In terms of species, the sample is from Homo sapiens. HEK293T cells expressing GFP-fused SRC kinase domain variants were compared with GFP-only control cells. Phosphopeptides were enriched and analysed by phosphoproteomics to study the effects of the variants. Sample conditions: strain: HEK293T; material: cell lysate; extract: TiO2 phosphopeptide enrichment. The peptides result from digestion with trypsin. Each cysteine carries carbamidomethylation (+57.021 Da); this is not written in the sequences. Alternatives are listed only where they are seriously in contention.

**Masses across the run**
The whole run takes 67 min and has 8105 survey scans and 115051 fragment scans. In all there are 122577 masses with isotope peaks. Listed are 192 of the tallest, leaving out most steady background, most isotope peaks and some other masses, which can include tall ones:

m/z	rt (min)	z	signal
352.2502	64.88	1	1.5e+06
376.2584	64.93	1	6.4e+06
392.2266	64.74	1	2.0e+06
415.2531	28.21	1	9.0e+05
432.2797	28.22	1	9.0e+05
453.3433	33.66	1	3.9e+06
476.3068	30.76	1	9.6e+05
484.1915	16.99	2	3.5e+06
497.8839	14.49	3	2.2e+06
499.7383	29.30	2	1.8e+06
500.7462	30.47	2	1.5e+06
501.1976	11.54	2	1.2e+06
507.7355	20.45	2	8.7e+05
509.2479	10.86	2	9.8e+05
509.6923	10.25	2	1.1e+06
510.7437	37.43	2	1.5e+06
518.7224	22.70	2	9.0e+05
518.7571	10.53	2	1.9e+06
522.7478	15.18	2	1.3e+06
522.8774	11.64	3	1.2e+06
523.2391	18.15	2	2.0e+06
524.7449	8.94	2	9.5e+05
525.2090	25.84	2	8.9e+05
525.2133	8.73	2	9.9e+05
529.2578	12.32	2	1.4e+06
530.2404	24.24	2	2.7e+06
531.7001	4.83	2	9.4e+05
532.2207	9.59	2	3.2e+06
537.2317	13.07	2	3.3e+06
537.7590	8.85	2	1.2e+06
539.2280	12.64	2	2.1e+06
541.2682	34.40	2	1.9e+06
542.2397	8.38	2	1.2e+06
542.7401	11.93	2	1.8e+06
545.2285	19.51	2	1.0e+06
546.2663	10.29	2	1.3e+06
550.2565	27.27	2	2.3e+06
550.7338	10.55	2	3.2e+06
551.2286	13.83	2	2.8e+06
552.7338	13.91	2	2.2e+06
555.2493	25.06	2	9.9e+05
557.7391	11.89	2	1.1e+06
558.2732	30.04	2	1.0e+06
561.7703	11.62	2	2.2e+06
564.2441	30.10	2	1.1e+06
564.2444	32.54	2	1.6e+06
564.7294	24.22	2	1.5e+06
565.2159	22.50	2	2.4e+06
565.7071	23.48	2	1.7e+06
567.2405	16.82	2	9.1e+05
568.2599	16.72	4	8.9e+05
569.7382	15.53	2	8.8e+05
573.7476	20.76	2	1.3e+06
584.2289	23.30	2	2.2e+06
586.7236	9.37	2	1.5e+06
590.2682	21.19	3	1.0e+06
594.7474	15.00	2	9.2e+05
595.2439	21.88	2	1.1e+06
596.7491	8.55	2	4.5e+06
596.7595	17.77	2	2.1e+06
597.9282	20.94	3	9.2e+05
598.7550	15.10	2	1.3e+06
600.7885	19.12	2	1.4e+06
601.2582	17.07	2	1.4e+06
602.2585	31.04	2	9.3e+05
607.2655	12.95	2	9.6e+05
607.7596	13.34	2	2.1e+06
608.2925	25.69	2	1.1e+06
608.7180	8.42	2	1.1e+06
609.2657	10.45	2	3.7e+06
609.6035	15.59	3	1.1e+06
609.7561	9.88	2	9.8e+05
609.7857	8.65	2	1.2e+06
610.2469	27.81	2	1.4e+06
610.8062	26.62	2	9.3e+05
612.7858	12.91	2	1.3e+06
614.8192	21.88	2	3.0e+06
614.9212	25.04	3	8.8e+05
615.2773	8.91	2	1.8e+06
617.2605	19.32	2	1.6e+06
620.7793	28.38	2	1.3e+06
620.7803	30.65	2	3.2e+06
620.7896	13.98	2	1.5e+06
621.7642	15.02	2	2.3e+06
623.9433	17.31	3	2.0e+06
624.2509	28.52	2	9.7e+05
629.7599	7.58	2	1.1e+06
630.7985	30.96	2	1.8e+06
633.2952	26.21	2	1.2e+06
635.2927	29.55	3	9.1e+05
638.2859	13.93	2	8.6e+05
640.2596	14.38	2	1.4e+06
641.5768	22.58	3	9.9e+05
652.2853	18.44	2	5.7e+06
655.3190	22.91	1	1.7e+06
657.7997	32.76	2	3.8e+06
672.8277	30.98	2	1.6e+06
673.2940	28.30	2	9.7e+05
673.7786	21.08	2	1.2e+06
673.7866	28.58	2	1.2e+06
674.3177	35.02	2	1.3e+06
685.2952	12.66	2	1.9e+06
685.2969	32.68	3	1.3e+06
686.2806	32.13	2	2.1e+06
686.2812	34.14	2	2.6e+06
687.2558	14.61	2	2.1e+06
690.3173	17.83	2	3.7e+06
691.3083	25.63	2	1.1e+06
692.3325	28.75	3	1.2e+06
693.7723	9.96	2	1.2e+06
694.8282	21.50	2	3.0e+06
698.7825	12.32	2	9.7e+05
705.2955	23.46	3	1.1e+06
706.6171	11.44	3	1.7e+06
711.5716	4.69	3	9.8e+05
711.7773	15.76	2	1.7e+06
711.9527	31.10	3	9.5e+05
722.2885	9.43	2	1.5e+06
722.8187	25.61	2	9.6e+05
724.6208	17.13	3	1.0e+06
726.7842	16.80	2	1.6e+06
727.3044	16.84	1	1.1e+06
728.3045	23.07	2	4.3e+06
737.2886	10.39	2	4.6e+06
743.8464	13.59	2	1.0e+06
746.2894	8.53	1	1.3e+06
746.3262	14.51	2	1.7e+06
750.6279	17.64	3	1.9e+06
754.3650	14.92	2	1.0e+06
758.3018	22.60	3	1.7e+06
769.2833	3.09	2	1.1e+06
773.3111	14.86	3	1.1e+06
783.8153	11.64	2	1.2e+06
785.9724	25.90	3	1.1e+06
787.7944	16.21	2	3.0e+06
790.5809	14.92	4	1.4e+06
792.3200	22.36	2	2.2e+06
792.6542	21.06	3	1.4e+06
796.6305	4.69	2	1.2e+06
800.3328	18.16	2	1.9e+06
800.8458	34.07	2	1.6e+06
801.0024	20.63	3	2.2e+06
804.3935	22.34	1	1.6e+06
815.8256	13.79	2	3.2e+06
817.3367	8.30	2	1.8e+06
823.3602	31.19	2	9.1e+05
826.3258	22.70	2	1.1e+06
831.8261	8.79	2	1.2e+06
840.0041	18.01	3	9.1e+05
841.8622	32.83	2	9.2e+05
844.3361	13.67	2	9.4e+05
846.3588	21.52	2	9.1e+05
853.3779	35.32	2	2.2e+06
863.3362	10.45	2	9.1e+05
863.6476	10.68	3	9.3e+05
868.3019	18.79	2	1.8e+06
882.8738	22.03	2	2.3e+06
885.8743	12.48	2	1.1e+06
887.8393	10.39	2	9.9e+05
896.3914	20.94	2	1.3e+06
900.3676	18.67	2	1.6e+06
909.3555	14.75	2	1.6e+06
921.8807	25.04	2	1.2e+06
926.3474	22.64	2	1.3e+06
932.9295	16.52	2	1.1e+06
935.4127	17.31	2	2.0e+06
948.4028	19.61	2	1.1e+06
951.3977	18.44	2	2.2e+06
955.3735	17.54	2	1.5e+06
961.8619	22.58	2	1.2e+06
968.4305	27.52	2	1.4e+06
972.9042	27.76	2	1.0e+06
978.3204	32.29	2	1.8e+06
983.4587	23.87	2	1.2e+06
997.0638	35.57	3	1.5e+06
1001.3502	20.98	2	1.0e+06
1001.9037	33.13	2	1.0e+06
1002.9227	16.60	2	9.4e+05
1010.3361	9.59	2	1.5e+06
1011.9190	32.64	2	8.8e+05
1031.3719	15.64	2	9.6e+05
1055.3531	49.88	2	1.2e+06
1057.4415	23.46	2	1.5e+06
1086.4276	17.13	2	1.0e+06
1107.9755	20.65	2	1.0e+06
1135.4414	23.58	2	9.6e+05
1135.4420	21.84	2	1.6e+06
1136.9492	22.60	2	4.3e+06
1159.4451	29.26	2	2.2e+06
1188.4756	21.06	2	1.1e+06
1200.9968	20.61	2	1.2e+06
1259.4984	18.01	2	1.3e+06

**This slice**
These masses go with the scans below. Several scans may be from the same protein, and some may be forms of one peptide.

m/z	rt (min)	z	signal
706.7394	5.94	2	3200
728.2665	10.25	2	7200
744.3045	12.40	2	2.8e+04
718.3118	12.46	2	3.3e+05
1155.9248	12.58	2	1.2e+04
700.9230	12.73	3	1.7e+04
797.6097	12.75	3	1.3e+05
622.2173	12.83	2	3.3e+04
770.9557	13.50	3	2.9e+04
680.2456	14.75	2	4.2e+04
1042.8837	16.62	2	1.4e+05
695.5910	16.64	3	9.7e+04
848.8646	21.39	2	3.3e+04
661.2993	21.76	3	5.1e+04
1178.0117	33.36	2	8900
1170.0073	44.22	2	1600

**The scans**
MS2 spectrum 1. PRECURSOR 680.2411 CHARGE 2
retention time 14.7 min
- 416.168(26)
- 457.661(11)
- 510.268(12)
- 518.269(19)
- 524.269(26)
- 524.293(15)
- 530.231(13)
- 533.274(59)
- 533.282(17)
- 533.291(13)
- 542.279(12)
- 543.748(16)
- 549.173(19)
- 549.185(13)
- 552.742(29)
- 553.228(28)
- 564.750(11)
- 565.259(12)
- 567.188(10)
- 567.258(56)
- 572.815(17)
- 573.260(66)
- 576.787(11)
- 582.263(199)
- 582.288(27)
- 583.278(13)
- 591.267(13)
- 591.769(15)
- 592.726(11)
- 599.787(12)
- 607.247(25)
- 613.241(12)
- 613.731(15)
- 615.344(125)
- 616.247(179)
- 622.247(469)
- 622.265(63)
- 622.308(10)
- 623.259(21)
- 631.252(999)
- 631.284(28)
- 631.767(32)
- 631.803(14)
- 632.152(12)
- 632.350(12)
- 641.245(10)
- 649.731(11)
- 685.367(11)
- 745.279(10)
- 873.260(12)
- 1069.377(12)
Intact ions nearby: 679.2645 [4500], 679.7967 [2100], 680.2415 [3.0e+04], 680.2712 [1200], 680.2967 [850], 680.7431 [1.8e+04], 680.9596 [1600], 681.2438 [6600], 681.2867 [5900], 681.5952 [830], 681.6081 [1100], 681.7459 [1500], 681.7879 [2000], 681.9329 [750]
Fragment matches:
615.34  y(5)
553.23  y(8)++
873.26  b(7)-H3PO4
631.25  p-H3PO4++
Sequence: S[Phospho]SRS[Phospho]S[Phospho]PELTR [25%]; alternatively SS[Phospho]RS[Phospho]S[Phospho]PELTR [20%]; alternatively S[Phospho]S[Phospho]RSS[Phospho]PELTR [10%]
Source protein: Serine/arginine repetitive matrix protein 2 (SRRM2, Q9UQ35), if the peptide is right

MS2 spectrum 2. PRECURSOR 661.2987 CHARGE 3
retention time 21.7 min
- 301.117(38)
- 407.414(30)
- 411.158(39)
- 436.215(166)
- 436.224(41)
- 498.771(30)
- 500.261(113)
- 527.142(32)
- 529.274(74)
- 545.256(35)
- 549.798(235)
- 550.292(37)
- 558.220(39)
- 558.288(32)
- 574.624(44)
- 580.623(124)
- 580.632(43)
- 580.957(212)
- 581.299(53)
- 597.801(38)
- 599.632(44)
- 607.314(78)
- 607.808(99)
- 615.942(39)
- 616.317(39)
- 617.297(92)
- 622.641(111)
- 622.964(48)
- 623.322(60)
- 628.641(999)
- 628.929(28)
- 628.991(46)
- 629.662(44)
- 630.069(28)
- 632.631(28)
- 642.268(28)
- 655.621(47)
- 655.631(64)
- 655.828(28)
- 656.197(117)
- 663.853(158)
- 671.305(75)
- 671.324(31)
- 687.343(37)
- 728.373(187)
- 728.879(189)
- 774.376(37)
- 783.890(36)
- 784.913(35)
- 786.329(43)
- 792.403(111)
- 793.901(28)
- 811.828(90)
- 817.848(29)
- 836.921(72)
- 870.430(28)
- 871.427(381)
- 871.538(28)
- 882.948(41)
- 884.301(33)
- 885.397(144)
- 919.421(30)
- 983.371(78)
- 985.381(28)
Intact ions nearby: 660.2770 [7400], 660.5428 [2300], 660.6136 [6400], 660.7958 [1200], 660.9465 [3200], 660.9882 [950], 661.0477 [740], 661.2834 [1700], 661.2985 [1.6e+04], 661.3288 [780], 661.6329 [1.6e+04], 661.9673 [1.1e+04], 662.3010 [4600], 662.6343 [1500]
Fragment matches:
529.27  y(4)
616.32  y(5)
687.34  y(6)
774.38  y(7)
871.43  y(8)
436.22  y(8)++
500.26  y(9)++
549.80  y(10)++
607.31  y(11)++
663.85  y(12)++
728.37  y(13)++
792.40  y(14)++
919.42  y(16)++
527.14  b(5)
656.20  b(6)
884.30  b(8)
983.37  b(9)
783.89  y(14)-NH3++
870.43  y(16)-H3PO4++
301.12  b(4)-H3PO4
558.22  b(6)-H3PO4
671.31  b(7)-H3PO4
786.33  b(8)-H3PO4
885.40  b(9)-H3PO4
628.64  p-H3PO4+++
655.62  p-NH3+++
728.88  y(13)++ isotope
Sequence: SGS[Phospho]SQELDVKPSASPQER [50%]; alternatively SGSS[Phospho]QELDVKPSASPQER [40%]; alternatively S[Phospho]GSSQELDVKPSASPQER [5%]
Source protein: Serine/arginine repetitive matrix protein 2 (SRRM2, Q9UQ35)

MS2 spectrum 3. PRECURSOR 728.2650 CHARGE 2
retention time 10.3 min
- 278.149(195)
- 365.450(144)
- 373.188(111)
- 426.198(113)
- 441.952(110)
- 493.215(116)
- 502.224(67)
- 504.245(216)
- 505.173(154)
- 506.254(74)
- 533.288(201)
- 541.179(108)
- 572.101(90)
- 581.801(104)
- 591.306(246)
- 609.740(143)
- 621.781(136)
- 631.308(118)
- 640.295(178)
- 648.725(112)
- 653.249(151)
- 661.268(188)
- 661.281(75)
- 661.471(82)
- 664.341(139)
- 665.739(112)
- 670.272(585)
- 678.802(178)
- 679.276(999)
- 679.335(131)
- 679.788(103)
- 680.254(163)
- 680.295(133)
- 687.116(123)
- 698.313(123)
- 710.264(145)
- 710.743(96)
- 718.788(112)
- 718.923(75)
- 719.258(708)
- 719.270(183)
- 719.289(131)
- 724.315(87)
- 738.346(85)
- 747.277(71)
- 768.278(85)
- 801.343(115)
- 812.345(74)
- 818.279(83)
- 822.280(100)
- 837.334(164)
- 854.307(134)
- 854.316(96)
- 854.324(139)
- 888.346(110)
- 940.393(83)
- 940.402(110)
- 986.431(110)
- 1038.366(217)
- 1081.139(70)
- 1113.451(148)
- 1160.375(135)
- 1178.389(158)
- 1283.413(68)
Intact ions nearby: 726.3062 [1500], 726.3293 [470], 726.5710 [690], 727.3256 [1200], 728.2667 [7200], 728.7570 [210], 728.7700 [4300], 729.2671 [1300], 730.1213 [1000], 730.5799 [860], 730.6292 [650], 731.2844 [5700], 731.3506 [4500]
Fragment matches:
278.15  y(2)
504.25  y(4)
373.19  b(3)
1178.39  b(10)
653.25  y(5)-H2O
854.31  b(8)-H3PO4
1160.38  b(10)-H2O
679.28  p-H3PO4++
719.26  p-H2O++
Sequence: ERSS[Phospho]SASS[Phospho]PEMK [25%]; alternatively ERSSS[Phospho]ASS[Phospho]PEMK [15%]; alternatively ERS[Phospho]SSASS[Phospho]PEMK [10%]; alternatively ERSSSAS[Phospho]S[Phospho]PEMK [10%]
Source protein: Serine/arginine repetitive matrix protein 2 (SRRM2, Q9UQ35), if the peptide is right

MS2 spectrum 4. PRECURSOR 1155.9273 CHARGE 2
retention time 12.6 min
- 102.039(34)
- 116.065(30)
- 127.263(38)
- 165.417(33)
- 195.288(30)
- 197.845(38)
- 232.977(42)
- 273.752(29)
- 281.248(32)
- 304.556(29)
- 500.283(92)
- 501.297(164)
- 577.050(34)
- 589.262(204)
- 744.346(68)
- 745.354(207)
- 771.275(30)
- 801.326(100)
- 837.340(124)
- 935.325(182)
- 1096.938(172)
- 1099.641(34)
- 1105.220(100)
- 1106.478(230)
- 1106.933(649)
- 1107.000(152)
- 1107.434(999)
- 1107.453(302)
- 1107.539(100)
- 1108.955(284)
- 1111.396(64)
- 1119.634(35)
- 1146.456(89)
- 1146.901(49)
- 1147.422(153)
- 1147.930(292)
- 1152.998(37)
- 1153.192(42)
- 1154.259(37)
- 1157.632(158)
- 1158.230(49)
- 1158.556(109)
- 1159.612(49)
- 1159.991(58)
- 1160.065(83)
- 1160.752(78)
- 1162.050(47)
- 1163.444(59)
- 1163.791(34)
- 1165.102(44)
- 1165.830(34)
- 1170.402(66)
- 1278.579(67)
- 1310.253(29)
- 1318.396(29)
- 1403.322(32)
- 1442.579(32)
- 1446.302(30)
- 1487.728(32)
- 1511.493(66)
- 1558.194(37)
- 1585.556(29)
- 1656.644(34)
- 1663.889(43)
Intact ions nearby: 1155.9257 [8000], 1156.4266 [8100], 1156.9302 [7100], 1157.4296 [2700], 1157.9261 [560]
Fragment matches:
500.28  y(4)
935.33  y(7)
589.26  b(6)
801.33  b(8)
837.34  y(7)-H3PO4
1106.93  p-H3PO4++
1146.90  p-H2O++
1147.42  p-NH3++
1107.43  p-H3PO4++ isotope
1147.93  p-NH3++ isotope
Sequence: GQSQTSPDHRS[Phospho]DTS[Phospho]S[Phospho]PEVR [15%]; alternatively GQSQTS[Phospho]PDHRSDTS[Phospho]S[Phospho]PEVR [10%]; alternatively GQS[Phospho]QTSPDHRSDTS[Phospho]S[Phospho]PEVR [5%]; alternatively GQSQTSPDHRS[Phospho]DT[Phospho]SS[Phospho]PEVR [5%]
Source protein: Serine/arginine repetitive matrix protein 2 (SRRM2, Q9UQ35), if the peptide is right

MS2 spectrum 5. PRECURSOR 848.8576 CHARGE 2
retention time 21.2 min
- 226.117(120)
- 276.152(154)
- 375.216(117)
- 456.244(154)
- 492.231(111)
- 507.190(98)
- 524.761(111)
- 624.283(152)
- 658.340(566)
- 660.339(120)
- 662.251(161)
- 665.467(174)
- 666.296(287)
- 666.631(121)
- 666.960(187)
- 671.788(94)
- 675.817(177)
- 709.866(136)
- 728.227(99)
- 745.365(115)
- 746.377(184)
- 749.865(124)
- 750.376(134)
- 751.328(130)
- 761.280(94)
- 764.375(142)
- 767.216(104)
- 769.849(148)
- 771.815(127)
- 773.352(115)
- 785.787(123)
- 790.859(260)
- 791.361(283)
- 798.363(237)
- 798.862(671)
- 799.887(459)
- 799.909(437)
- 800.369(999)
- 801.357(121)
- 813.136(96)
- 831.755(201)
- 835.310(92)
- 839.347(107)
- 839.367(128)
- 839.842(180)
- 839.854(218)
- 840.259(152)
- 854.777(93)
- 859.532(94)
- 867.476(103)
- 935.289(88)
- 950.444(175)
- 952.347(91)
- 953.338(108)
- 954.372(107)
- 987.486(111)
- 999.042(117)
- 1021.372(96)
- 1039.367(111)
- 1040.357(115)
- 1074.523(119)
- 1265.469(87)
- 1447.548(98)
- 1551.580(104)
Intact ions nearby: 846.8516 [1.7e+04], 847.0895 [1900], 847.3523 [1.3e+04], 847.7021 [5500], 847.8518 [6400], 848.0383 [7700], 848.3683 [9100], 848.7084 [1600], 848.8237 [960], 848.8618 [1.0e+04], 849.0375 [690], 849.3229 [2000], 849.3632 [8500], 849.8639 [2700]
Fragment matches:
276.15  y(2)
375.22  y(3)
658.34  y(6)
745.37  y(7)
987.49  y(9)
1074.52  y(10)
952.35  b(9)
1039.37  b(10)
1021.37  b(10)-H2O
839.85  p-H2O++
Sequence: S[Phospho]SGHSSSELSPDAVEK [50%]; alternatively SSGHS[Phospho]SSELSPDAVEK [30%]; alternatively SSGHSS[Phospho]SELSPDAVEK [5%]
Source protein: Serine/arginine repetitive matrix protein 2 (SRRM2, Q9UQ35)

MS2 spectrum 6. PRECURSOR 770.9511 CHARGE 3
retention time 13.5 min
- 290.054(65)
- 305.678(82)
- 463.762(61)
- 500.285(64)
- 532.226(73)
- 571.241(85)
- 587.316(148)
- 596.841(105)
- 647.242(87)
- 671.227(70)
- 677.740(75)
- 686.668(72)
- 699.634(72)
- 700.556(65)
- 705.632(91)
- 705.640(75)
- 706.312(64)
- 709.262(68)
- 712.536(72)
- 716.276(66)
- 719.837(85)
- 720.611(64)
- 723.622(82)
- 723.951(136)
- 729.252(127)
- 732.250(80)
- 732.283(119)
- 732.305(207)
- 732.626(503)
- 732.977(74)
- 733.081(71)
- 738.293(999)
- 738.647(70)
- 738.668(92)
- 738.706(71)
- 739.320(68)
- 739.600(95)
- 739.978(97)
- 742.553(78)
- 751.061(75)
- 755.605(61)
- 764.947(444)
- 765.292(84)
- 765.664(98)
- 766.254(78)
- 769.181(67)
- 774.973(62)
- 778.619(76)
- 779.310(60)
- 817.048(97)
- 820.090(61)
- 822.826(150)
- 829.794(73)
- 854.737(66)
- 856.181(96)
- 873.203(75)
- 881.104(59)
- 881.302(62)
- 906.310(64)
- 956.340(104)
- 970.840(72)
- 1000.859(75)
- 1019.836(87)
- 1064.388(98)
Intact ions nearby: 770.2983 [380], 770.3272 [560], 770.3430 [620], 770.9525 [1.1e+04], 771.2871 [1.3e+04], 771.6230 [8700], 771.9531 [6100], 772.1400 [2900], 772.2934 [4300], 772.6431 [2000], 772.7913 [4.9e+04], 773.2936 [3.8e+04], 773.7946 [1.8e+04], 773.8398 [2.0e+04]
Fragment matches: nothing assigned
Sequence: no reliable match

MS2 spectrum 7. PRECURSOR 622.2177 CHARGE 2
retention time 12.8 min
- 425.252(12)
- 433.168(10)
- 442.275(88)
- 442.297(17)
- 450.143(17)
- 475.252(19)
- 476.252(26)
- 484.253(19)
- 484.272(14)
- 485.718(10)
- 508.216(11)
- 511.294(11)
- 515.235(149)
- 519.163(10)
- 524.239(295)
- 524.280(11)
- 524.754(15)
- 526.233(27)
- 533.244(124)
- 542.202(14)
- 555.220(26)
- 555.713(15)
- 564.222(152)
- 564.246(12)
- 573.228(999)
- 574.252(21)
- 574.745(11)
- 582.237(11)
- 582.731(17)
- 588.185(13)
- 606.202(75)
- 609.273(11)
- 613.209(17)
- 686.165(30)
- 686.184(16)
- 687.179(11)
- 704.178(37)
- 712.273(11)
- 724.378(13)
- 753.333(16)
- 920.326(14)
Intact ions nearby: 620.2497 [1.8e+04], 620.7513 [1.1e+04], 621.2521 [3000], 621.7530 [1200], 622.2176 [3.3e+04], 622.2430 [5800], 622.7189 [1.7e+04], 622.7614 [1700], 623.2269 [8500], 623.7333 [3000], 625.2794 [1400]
Fragment matches:
442.28  y(4)
609.27  y(5)
753.33  y(7)
920.33  y(8)
425.25  y(4)-NH3
511.29  y(5)-H3PO4
450.14  b(4)-H3PO4
704.18  b(6)-H3PO4
573.23  p-H3PO4++
613.21  p-H2O++
Sequence: S[Phospho]RS[Phospho]GSS[Phospho]PGLR [70%]; alternatively S[Phospho]RSGS[Phospho]S[Phospho]PGLR [10%]
Source protein: Serine/arginine repetitive matrix protein 2 (SRRM2, Q9UQ35), if the peptide is right

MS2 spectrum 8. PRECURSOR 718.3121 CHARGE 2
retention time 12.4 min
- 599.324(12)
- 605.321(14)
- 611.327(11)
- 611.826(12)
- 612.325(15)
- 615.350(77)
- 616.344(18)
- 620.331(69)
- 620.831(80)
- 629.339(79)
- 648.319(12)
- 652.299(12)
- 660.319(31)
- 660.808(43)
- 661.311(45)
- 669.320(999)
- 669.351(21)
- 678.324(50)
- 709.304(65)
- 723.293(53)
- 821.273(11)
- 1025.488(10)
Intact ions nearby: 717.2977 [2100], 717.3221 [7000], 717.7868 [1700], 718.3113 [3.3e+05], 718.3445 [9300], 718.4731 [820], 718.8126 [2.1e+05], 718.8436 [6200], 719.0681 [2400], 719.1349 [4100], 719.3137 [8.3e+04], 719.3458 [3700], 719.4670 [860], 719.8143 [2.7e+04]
Fragment matches:
615.35  y(5)
1025.49  y(8)
821.27  b(6)
723.29  b(6)-H3PO4
669.32  p-H3PO4++
709.30  p-H2O++
Sequence: RS[Phospho]SRSS[Phospho]PELTR [20%]; alternatively RSS[Phospho]RSS[Phospho]PELTR [20%]; alternatively RSSRS[Phospho]S[Phospho]PELTR [10%]
Source protein: Serine/arginine repetitive matrix protein 2 (SRRM2, Q9UQ35), if the peptide is right

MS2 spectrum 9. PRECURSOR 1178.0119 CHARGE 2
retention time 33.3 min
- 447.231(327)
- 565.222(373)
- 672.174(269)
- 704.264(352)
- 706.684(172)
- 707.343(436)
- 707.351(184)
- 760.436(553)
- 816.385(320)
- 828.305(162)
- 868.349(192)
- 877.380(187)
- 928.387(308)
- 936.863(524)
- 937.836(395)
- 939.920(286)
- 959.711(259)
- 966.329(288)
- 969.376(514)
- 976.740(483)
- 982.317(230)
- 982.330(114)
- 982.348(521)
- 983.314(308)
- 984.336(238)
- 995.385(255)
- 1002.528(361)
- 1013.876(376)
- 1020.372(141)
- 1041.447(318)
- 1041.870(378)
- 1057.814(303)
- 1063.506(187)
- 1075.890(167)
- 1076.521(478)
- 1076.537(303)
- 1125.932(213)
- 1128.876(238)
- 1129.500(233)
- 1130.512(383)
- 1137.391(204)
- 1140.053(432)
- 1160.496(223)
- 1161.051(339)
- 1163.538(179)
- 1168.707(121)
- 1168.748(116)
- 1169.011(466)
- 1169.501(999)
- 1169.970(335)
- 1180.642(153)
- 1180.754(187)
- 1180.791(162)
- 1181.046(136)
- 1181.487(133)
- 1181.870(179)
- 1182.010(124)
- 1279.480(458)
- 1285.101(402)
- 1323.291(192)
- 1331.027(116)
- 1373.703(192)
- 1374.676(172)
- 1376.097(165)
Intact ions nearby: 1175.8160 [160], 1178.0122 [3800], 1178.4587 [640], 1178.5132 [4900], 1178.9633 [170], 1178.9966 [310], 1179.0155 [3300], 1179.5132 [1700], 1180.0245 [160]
Fragment matches:
447.23  y(4)
760.44  y(7)
1076.54  y(10)
1373.70  y(13)
565.22  b(5)
982.32  b(8)
1279.48  b(11)
1169.01  p-H2O++
1169.50  p-NH3++
Sequence: FQSDSSSY[Phospho]PTVDSNSLLGQSR [60%]; alternatively FQSDSSS[Phospho]YPTVDSNSLLGQSR [15%]; alternatively FQSDSS[Phospho]SYPTVDSNSLLGQSR [5%]
Source protein: Serine/arginine repetitive matrix protein 2 (SRRM2, Q9UQ35), if the peptide is right

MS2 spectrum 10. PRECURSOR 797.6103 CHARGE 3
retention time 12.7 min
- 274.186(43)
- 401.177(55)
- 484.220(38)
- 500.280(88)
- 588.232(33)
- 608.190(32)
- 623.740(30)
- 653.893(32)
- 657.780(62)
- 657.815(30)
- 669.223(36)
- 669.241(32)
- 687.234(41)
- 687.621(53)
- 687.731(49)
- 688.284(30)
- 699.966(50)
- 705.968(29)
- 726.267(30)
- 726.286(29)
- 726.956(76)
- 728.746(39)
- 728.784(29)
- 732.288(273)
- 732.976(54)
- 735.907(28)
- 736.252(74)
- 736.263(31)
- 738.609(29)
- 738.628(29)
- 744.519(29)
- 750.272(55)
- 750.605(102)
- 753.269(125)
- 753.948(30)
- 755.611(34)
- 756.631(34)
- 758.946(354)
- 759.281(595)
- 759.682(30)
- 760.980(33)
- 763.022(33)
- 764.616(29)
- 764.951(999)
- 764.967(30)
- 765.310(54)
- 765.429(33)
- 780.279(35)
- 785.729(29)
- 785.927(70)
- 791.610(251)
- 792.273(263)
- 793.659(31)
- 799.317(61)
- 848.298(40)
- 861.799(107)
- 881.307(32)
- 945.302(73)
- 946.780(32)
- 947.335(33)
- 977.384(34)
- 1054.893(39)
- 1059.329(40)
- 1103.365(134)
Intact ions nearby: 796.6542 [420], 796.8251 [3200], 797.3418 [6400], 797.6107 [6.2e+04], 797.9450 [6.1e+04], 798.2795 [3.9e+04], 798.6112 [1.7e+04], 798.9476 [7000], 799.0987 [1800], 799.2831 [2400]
Fragment matches:
274.19  y(2)
500.28  y(4)
687.23  y(10)++
861.80  y(13)++
945.30  y(14)++
1103.37  y(17)++
401.18  b(4)
669.22  b(6)
881.31  b(8)
728.75  b(12)++
1059.33  b(17)++
484.22  b(5)-H2O
764.95  p-H3PO4+++
791.61  p-H2O+++
687.73  y(10)++ isotope
Sequence: GQSQTS[Phospho]PDHRS[Phospho]DTS[Phospho]S[Phospho]PEVR [60%]; alternatively GQSQTS[Phospho]PDHRS[Phospho]DT[Phospho]SS[Phospho]PEVR [25%]; alternatively GQSQTS[Phospho]PDHRS[Phospho]DT[Phospho]S[Phospho]SPEVR [5%]; alternatively GQSQTS[Phospho]PDHRSDT[Phospho]S[Phospho]S[Phospho]PEVR [5%]
Source protein: Serine/arginine repetitive matrix protein 2 (SRRM2, Q9UQ35)

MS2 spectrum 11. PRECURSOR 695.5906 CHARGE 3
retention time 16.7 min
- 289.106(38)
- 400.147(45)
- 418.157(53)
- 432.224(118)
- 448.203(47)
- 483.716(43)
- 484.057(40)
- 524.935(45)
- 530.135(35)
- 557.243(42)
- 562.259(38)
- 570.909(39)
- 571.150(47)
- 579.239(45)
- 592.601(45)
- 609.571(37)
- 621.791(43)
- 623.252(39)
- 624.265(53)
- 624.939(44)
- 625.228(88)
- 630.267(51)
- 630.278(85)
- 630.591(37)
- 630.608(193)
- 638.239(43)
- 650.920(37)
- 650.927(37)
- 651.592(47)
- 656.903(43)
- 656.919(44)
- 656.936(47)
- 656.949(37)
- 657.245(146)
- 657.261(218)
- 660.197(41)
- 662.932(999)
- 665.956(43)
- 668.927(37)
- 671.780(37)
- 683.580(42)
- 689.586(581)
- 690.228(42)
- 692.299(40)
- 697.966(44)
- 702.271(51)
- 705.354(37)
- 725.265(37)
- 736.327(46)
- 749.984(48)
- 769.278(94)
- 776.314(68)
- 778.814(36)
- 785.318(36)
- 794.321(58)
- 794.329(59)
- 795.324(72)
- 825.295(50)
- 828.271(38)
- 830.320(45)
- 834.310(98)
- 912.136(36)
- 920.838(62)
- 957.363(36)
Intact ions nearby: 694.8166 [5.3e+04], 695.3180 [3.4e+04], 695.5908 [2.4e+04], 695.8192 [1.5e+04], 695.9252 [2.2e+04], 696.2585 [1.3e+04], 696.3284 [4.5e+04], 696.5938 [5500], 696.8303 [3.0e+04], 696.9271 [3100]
Fragment matches:
432.22  y(4)
830.32  y(8)
702.27  y(12)++
834.31  y(14)++
638.24  y(17)+++
657.25  y(18)+++
418.16  b(5)
725.27  y(7)-H2O
785.32  y(14)-H3PO4++
825.30  y(14)-H2O++
400.15  b(5)-H2O
957.36  b(9)-H2O
579.24  b(11)-H3PO4++
920.84  b(18)-H3PO4++
662.93  p-H3PO4+++
689.59  p-H2O+++
Sequence: DGSGTPS[Phospho]RHS[Phospho]LSGSS[Phospho]PGMK [25%]; alternatively DGSGTPSRHSLS[Phospho]GS[Phospho]S[Phospho]PGMK [15%]; alternatively DGSGTPSRHS[Phospho]LSGS[Phospho]S[Phospho]PGMK [5%]; alternatively DGSGTPS[Phospho]RHS[Phospho]LSGS[Phospho]SPGMK [5%]
Source protein: Serine/arginine repetitive matrix protein 2 (SRRM2, Q9UQ35), if the peptide is right

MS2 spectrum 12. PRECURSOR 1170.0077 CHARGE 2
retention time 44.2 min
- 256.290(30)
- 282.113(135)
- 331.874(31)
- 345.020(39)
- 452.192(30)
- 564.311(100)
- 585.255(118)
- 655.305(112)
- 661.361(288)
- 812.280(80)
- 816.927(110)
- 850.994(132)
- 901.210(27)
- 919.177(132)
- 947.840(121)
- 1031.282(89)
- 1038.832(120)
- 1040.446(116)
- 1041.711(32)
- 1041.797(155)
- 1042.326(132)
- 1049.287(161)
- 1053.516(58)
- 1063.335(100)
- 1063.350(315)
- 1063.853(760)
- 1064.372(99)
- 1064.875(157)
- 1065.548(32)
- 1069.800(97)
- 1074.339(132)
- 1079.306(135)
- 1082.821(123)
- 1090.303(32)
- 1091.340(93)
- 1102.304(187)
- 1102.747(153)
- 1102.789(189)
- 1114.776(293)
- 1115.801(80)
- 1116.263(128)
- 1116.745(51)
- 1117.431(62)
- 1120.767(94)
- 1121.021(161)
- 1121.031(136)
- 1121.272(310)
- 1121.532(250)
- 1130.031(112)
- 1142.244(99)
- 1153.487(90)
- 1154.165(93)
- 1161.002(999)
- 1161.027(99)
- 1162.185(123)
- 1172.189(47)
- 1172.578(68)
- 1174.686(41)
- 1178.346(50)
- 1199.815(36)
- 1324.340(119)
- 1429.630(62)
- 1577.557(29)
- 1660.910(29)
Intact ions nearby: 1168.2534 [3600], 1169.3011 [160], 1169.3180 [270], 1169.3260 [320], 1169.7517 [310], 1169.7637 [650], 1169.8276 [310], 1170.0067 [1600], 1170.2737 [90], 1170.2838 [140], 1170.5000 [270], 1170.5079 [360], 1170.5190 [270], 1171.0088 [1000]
Fragment matches:
564.31  y(4)
661.36  y(5)
1040.45  y(17)-NH3++
1121.02  p-H3PO4++
1161.00  p-H2O++
1121.53  p-H3PO4++ isotope
Sequence: ELS[Phospho]NSPLRENSFGS[Phospho]PLEFR [25%]; alternatively ELSNS[Phospho]PLRENSFGS[Phospho]PLEFR [20%]; alternatively ELSNSPLRENS[Phospho]FGS[Phospho]PLEFR [5%]
Source protein: Serine/arginine repetitive matrix protein 2 (SRRM2, Q9UQ35), if the peptide is right

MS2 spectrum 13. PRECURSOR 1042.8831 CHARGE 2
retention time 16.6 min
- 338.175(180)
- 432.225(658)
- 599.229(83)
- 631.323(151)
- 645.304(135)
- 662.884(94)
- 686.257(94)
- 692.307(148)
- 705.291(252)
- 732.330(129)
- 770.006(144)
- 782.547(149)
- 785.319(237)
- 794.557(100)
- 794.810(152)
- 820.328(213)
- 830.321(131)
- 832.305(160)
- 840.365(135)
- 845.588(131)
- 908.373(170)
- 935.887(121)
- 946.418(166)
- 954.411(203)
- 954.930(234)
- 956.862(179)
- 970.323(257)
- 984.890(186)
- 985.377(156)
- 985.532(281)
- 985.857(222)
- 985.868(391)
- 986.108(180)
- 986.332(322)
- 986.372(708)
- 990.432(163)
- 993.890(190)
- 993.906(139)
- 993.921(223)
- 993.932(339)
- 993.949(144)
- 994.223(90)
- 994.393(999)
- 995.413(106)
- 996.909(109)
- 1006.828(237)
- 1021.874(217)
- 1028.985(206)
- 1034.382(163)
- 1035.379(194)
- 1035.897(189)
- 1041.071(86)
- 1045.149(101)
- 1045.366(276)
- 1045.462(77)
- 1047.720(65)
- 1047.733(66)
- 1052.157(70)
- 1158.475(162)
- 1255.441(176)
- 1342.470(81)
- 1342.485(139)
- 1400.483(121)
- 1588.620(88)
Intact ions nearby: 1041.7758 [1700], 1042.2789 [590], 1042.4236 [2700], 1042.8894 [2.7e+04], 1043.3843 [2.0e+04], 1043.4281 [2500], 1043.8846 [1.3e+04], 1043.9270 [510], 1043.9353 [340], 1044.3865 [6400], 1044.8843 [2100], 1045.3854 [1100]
Fragment matches:
432.23  y(4)
599.23  y(5)
686.26  y(6)
830.32  y(8)
956.86  y(17)++
985.38  y(18)++
1255.44  b(11)
1342.49  b(12)
645.30  y(7)-H3PO4
732.33  y(8)-H3PO4
785.32  y(14)-H3PO4++
993.89  p-H3PO4++
1034.38  p-NH3++
Sequence: DGSGTPS[Phospho]RHS[Phospho]LSGSS[Phospho]PGMK [65%]
Source protein: Serine/arginine repetitive matrix protein 2 (SRRM2, Q9UQ35), if the peptide is right

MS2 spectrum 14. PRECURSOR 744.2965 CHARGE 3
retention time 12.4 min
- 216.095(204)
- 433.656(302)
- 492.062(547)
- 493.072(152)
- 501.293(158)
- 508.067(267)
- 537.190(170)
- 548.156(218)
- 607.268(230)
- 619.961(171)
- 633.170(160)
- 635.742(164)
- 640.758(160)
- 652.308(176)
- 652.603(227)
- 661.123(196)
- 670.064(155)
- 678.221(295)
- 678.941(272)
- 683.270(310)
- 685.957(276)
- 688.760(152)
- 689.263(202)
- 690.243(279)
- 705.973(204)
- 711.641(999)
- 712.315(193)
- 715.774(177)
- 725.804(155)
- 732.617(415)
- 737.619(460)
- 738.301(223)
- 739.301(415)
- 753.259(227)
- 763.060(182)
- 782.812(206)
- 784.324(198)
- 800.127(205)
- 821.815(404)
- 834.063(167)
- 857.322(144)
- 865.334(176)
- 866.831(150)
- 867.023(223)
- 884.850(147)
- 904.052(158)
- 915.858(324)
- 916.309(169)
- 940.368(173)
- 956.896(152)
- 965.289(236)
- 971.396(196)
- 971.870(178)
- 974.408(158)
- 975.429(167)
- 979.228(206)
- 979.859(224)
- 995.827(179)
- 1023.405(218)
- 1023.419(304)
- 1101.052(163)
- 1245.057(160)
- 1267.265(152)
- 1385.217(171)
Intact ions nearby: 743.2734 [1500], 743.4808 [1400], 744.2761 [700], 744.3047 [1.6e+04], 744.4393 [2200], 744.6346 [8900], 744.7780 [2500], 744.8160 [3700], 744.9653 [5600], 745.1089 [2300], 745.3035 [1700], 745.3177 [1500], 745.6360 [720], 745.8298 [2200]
Fragment matches:
715.77  y(11)++
821.82  y(13)++
865.33  y(14)++
915.86  y(15)++
1023.41  y(17)++
782.81  b(14)++
974.41  y(17)-H3PO4++
784.32  b(8)-NH3
711.64  p-H3PO4+++
738.30  p-H2O+++
Sequence: GQSQTSPDHRSDTS[Phospho]S[Phospho]PEVR [35%]; alternatively GQSQTSPDHRS[Phospho]DTSS[Phospho]PEVR [30%]; alternatively GQSQTSPDHRSDT[Phospho]SS[Phospho]PEVR [15%]; alternatively GQSQTSPDHRS[Phospho]DTS[Phospho]SPEVR [5%]
Source protein: Serine/arginine repetitive matrix protein 2 (SRRM2, Q9UQ35)

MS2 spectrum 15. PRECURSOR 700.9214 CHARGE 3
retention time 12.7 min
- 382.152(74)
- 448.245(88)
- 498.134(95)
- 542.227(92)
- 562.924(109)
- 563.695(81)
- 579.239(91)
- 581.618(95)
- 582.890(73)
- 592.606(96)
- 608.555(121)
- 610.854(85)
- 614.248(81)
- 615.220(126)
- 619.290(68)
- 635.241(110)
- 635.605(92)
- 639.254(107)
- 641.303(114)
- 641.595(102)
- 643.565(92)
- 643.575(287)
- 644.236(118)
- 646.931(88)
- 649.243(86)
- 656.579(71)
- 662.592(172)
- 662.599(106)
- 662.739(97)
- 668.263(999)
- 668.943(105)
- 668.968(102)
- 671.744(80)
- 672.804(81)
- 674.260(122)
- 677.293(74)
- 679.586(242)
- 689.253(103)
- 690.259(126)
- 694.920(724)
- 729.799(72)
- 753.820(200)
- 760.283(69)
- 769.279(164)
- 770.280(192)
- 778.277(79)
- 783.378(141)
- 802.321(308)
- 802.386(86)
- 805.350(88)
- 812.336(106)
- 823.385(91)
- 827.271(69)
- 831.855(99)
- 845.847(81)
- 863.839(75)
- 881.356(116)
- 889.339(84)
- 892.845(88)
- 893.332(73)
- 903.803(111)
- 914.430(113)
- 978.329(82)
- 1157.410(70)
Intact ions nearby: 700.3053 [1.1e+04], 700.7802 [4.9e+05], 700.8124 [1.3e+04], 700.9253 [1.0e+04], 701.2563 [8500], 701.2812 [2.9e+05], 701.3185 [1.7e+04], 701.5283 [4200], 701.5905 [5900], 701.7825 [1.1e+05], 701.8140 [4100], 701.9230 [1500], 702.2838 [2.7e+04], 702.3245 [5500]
Fragment matches:
615.22  y(5)
563.70  y(10)++
802.32  y(14)++
881.36  y(16)++
643.58  y(17)+++
671.74  b(12)++
827.27  b(15)++
579.24  b(11)-H3PO4++
662.74  b(12)-H2O++
778.28  b(15)-H3PO4++
668.26  p-H3PO4+++
679.59  p-CH4SO+++
694.92  p-H2O+++
Sequence: DGS[Phospho]GTPSRHS[Phospho]LSGSS[Phospho]PGM[Oxidation]K [20%]; alternatively DGS[Phospho]GTPSRHS[Phospho]LS[Phospho]GSSPGM[Oxidation]K [10%]; alternatively DGS[Phospho]GTPSRHSLS[Phospho]GSS[Phospho]PGM[Oxidation]K [5%]; alternatively DGS[Phospho]GTPS[Phospho]RHSLSGSS[Phospho]PGM[Oxidation]K [5%]
Source protein: Serine/arginine repetitive matrix protein 2 (SRRM2, Q9UQ35), if the peptide is right

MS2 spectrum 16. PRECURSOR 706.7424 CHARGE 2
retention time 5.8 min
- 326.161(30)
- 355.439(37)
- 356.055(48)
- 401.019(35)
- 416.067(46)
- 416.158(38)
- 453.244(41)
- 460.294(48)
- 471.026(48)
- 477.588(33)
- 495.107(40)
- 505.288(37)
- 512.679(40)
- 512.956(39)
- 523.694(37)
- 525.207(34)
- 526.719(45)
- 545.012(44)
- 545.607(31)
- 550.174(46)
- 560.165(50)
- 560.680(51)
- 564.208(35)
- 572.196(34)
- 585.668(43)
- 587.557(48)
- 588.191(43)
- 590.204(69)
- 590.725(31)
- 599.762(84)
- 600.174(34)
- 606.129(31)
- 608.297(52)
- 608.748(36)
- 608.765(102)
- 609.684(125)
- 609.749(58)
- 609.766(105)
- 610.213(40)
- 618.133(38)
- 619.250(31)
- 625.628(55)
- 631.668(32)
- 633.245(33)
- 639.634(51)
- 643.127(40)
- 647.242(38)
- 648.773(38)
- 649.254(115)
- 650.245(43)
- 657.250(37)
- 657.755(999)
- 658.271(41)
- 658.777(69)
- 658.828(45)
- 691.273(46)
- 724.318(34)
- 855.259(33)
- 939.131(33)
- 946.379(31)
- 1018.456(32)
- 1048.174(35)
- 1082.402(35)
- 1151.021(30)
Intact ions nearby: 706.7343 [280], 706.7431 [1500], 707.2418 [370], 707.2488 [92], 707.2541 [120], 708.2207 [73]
Fragment matches:
619.25  b(6)
610.21  y(5)-NH3
855.26  b(8)-H3PO4
657.76  p-H3PO4++
Sequence: YSHSGSS[Phospho]S[Phospho]PDTK [15%]; alternatively YS[Phospho]HSGSSS[Phospho]PDTK [10%]; alternatively YSHS[Phospho]GSSS[Phospho]PDTK [5%]
Source protein: Serine/arginine repetitive matrix protein 2 (SRRM2, Q9UQ35), if the peptide is right

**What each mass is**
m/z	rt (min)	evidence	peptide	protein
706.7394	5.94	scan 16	YSHSGSS[Phospho]S[Phospho]PDTK (only a guess)	SRRM2, if the peptide is right
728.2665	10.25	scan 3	ERSS[Phospho]SASS[Phospho]PEMK (only a guess)	SRRM2, if the peptide is right
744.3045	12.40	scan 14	GQSQTSPDHRSDTS[Phospho]S[Phospho]PEVR (site uncertain)	SRRM2
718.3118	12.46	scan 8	RS[Phospho]SRSS[Phospho]PELTR (only a guess)	SRRM2, if the peptide is right
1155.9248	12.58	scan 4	GQSQTSPDHRS[Phospho]DTS[Phospho]S[Phospho]PEVR (only a guess)	SRRM2, if the peptide is right
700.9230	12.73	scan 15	DGS[Phospho]GTPSRHS[Phospho]LSGSS[Phospho]PGM[Oxidation]K (only a guess)	SRRM2, if the peptide is right
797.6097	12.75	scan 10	GQSQTS[Phospho]PDHRS[Phospho]DTS[Phospho]S[Phospho]PEVR (site uncertain)	SRRM2
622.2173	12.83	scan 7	S[Phospho]RS[Phospho]GSS[Phospho]PGLR (uncertain)	SRRM2, if the peptide is right
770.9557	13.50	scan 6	unknown	-
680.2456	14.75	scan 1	S[Phospho]SRS[Phospho]S[Phospho]PELTR (only a guess)	SRRM2, if the peptide is right
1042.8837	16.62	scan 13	DGSGTPS[Phospho]RHS[Phospho]LSGSS[Phospho]PGMK (uncertain)	SRRM2, if the peptide is right
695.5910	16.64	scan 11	DGSGTPS[Phospho]RHS[Phospho]LSGSS[Phospho]PGMK (only a guess)	SRRM2, if the peptide is right
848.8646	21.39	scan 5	S[Phospho]SGHSSSELSPDAVEK (site uncertain)	SRRM2
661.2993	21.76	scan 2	SGS[Phospho]SQELDVKPSASPQER (site uncertain)	SRRM2
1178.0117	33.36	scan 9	FQSDSSSY[Phospho]PTVDSNSLLGQSR (uncertain)	SRRM2, if the peptide is right
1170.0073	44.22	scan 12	ELS[Phospho]NSPLRENSFGS[Phospho]PLEFR (only a guess)	SRRM2, if the peptide is right

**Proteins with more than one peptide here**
- Scans 2, 5, 10 and 14: 3 peptides of Serine/arginine repetitive matrix protein 2 (SRRM2, Q9UQ35). These scans cover residues 1059-1077, 1378-1393 and 1539-1556 of its 2752 residues. Scans 1, 3, 4, 7, 8, 9, 11, 12, 13, 15 and 16 may belong here too.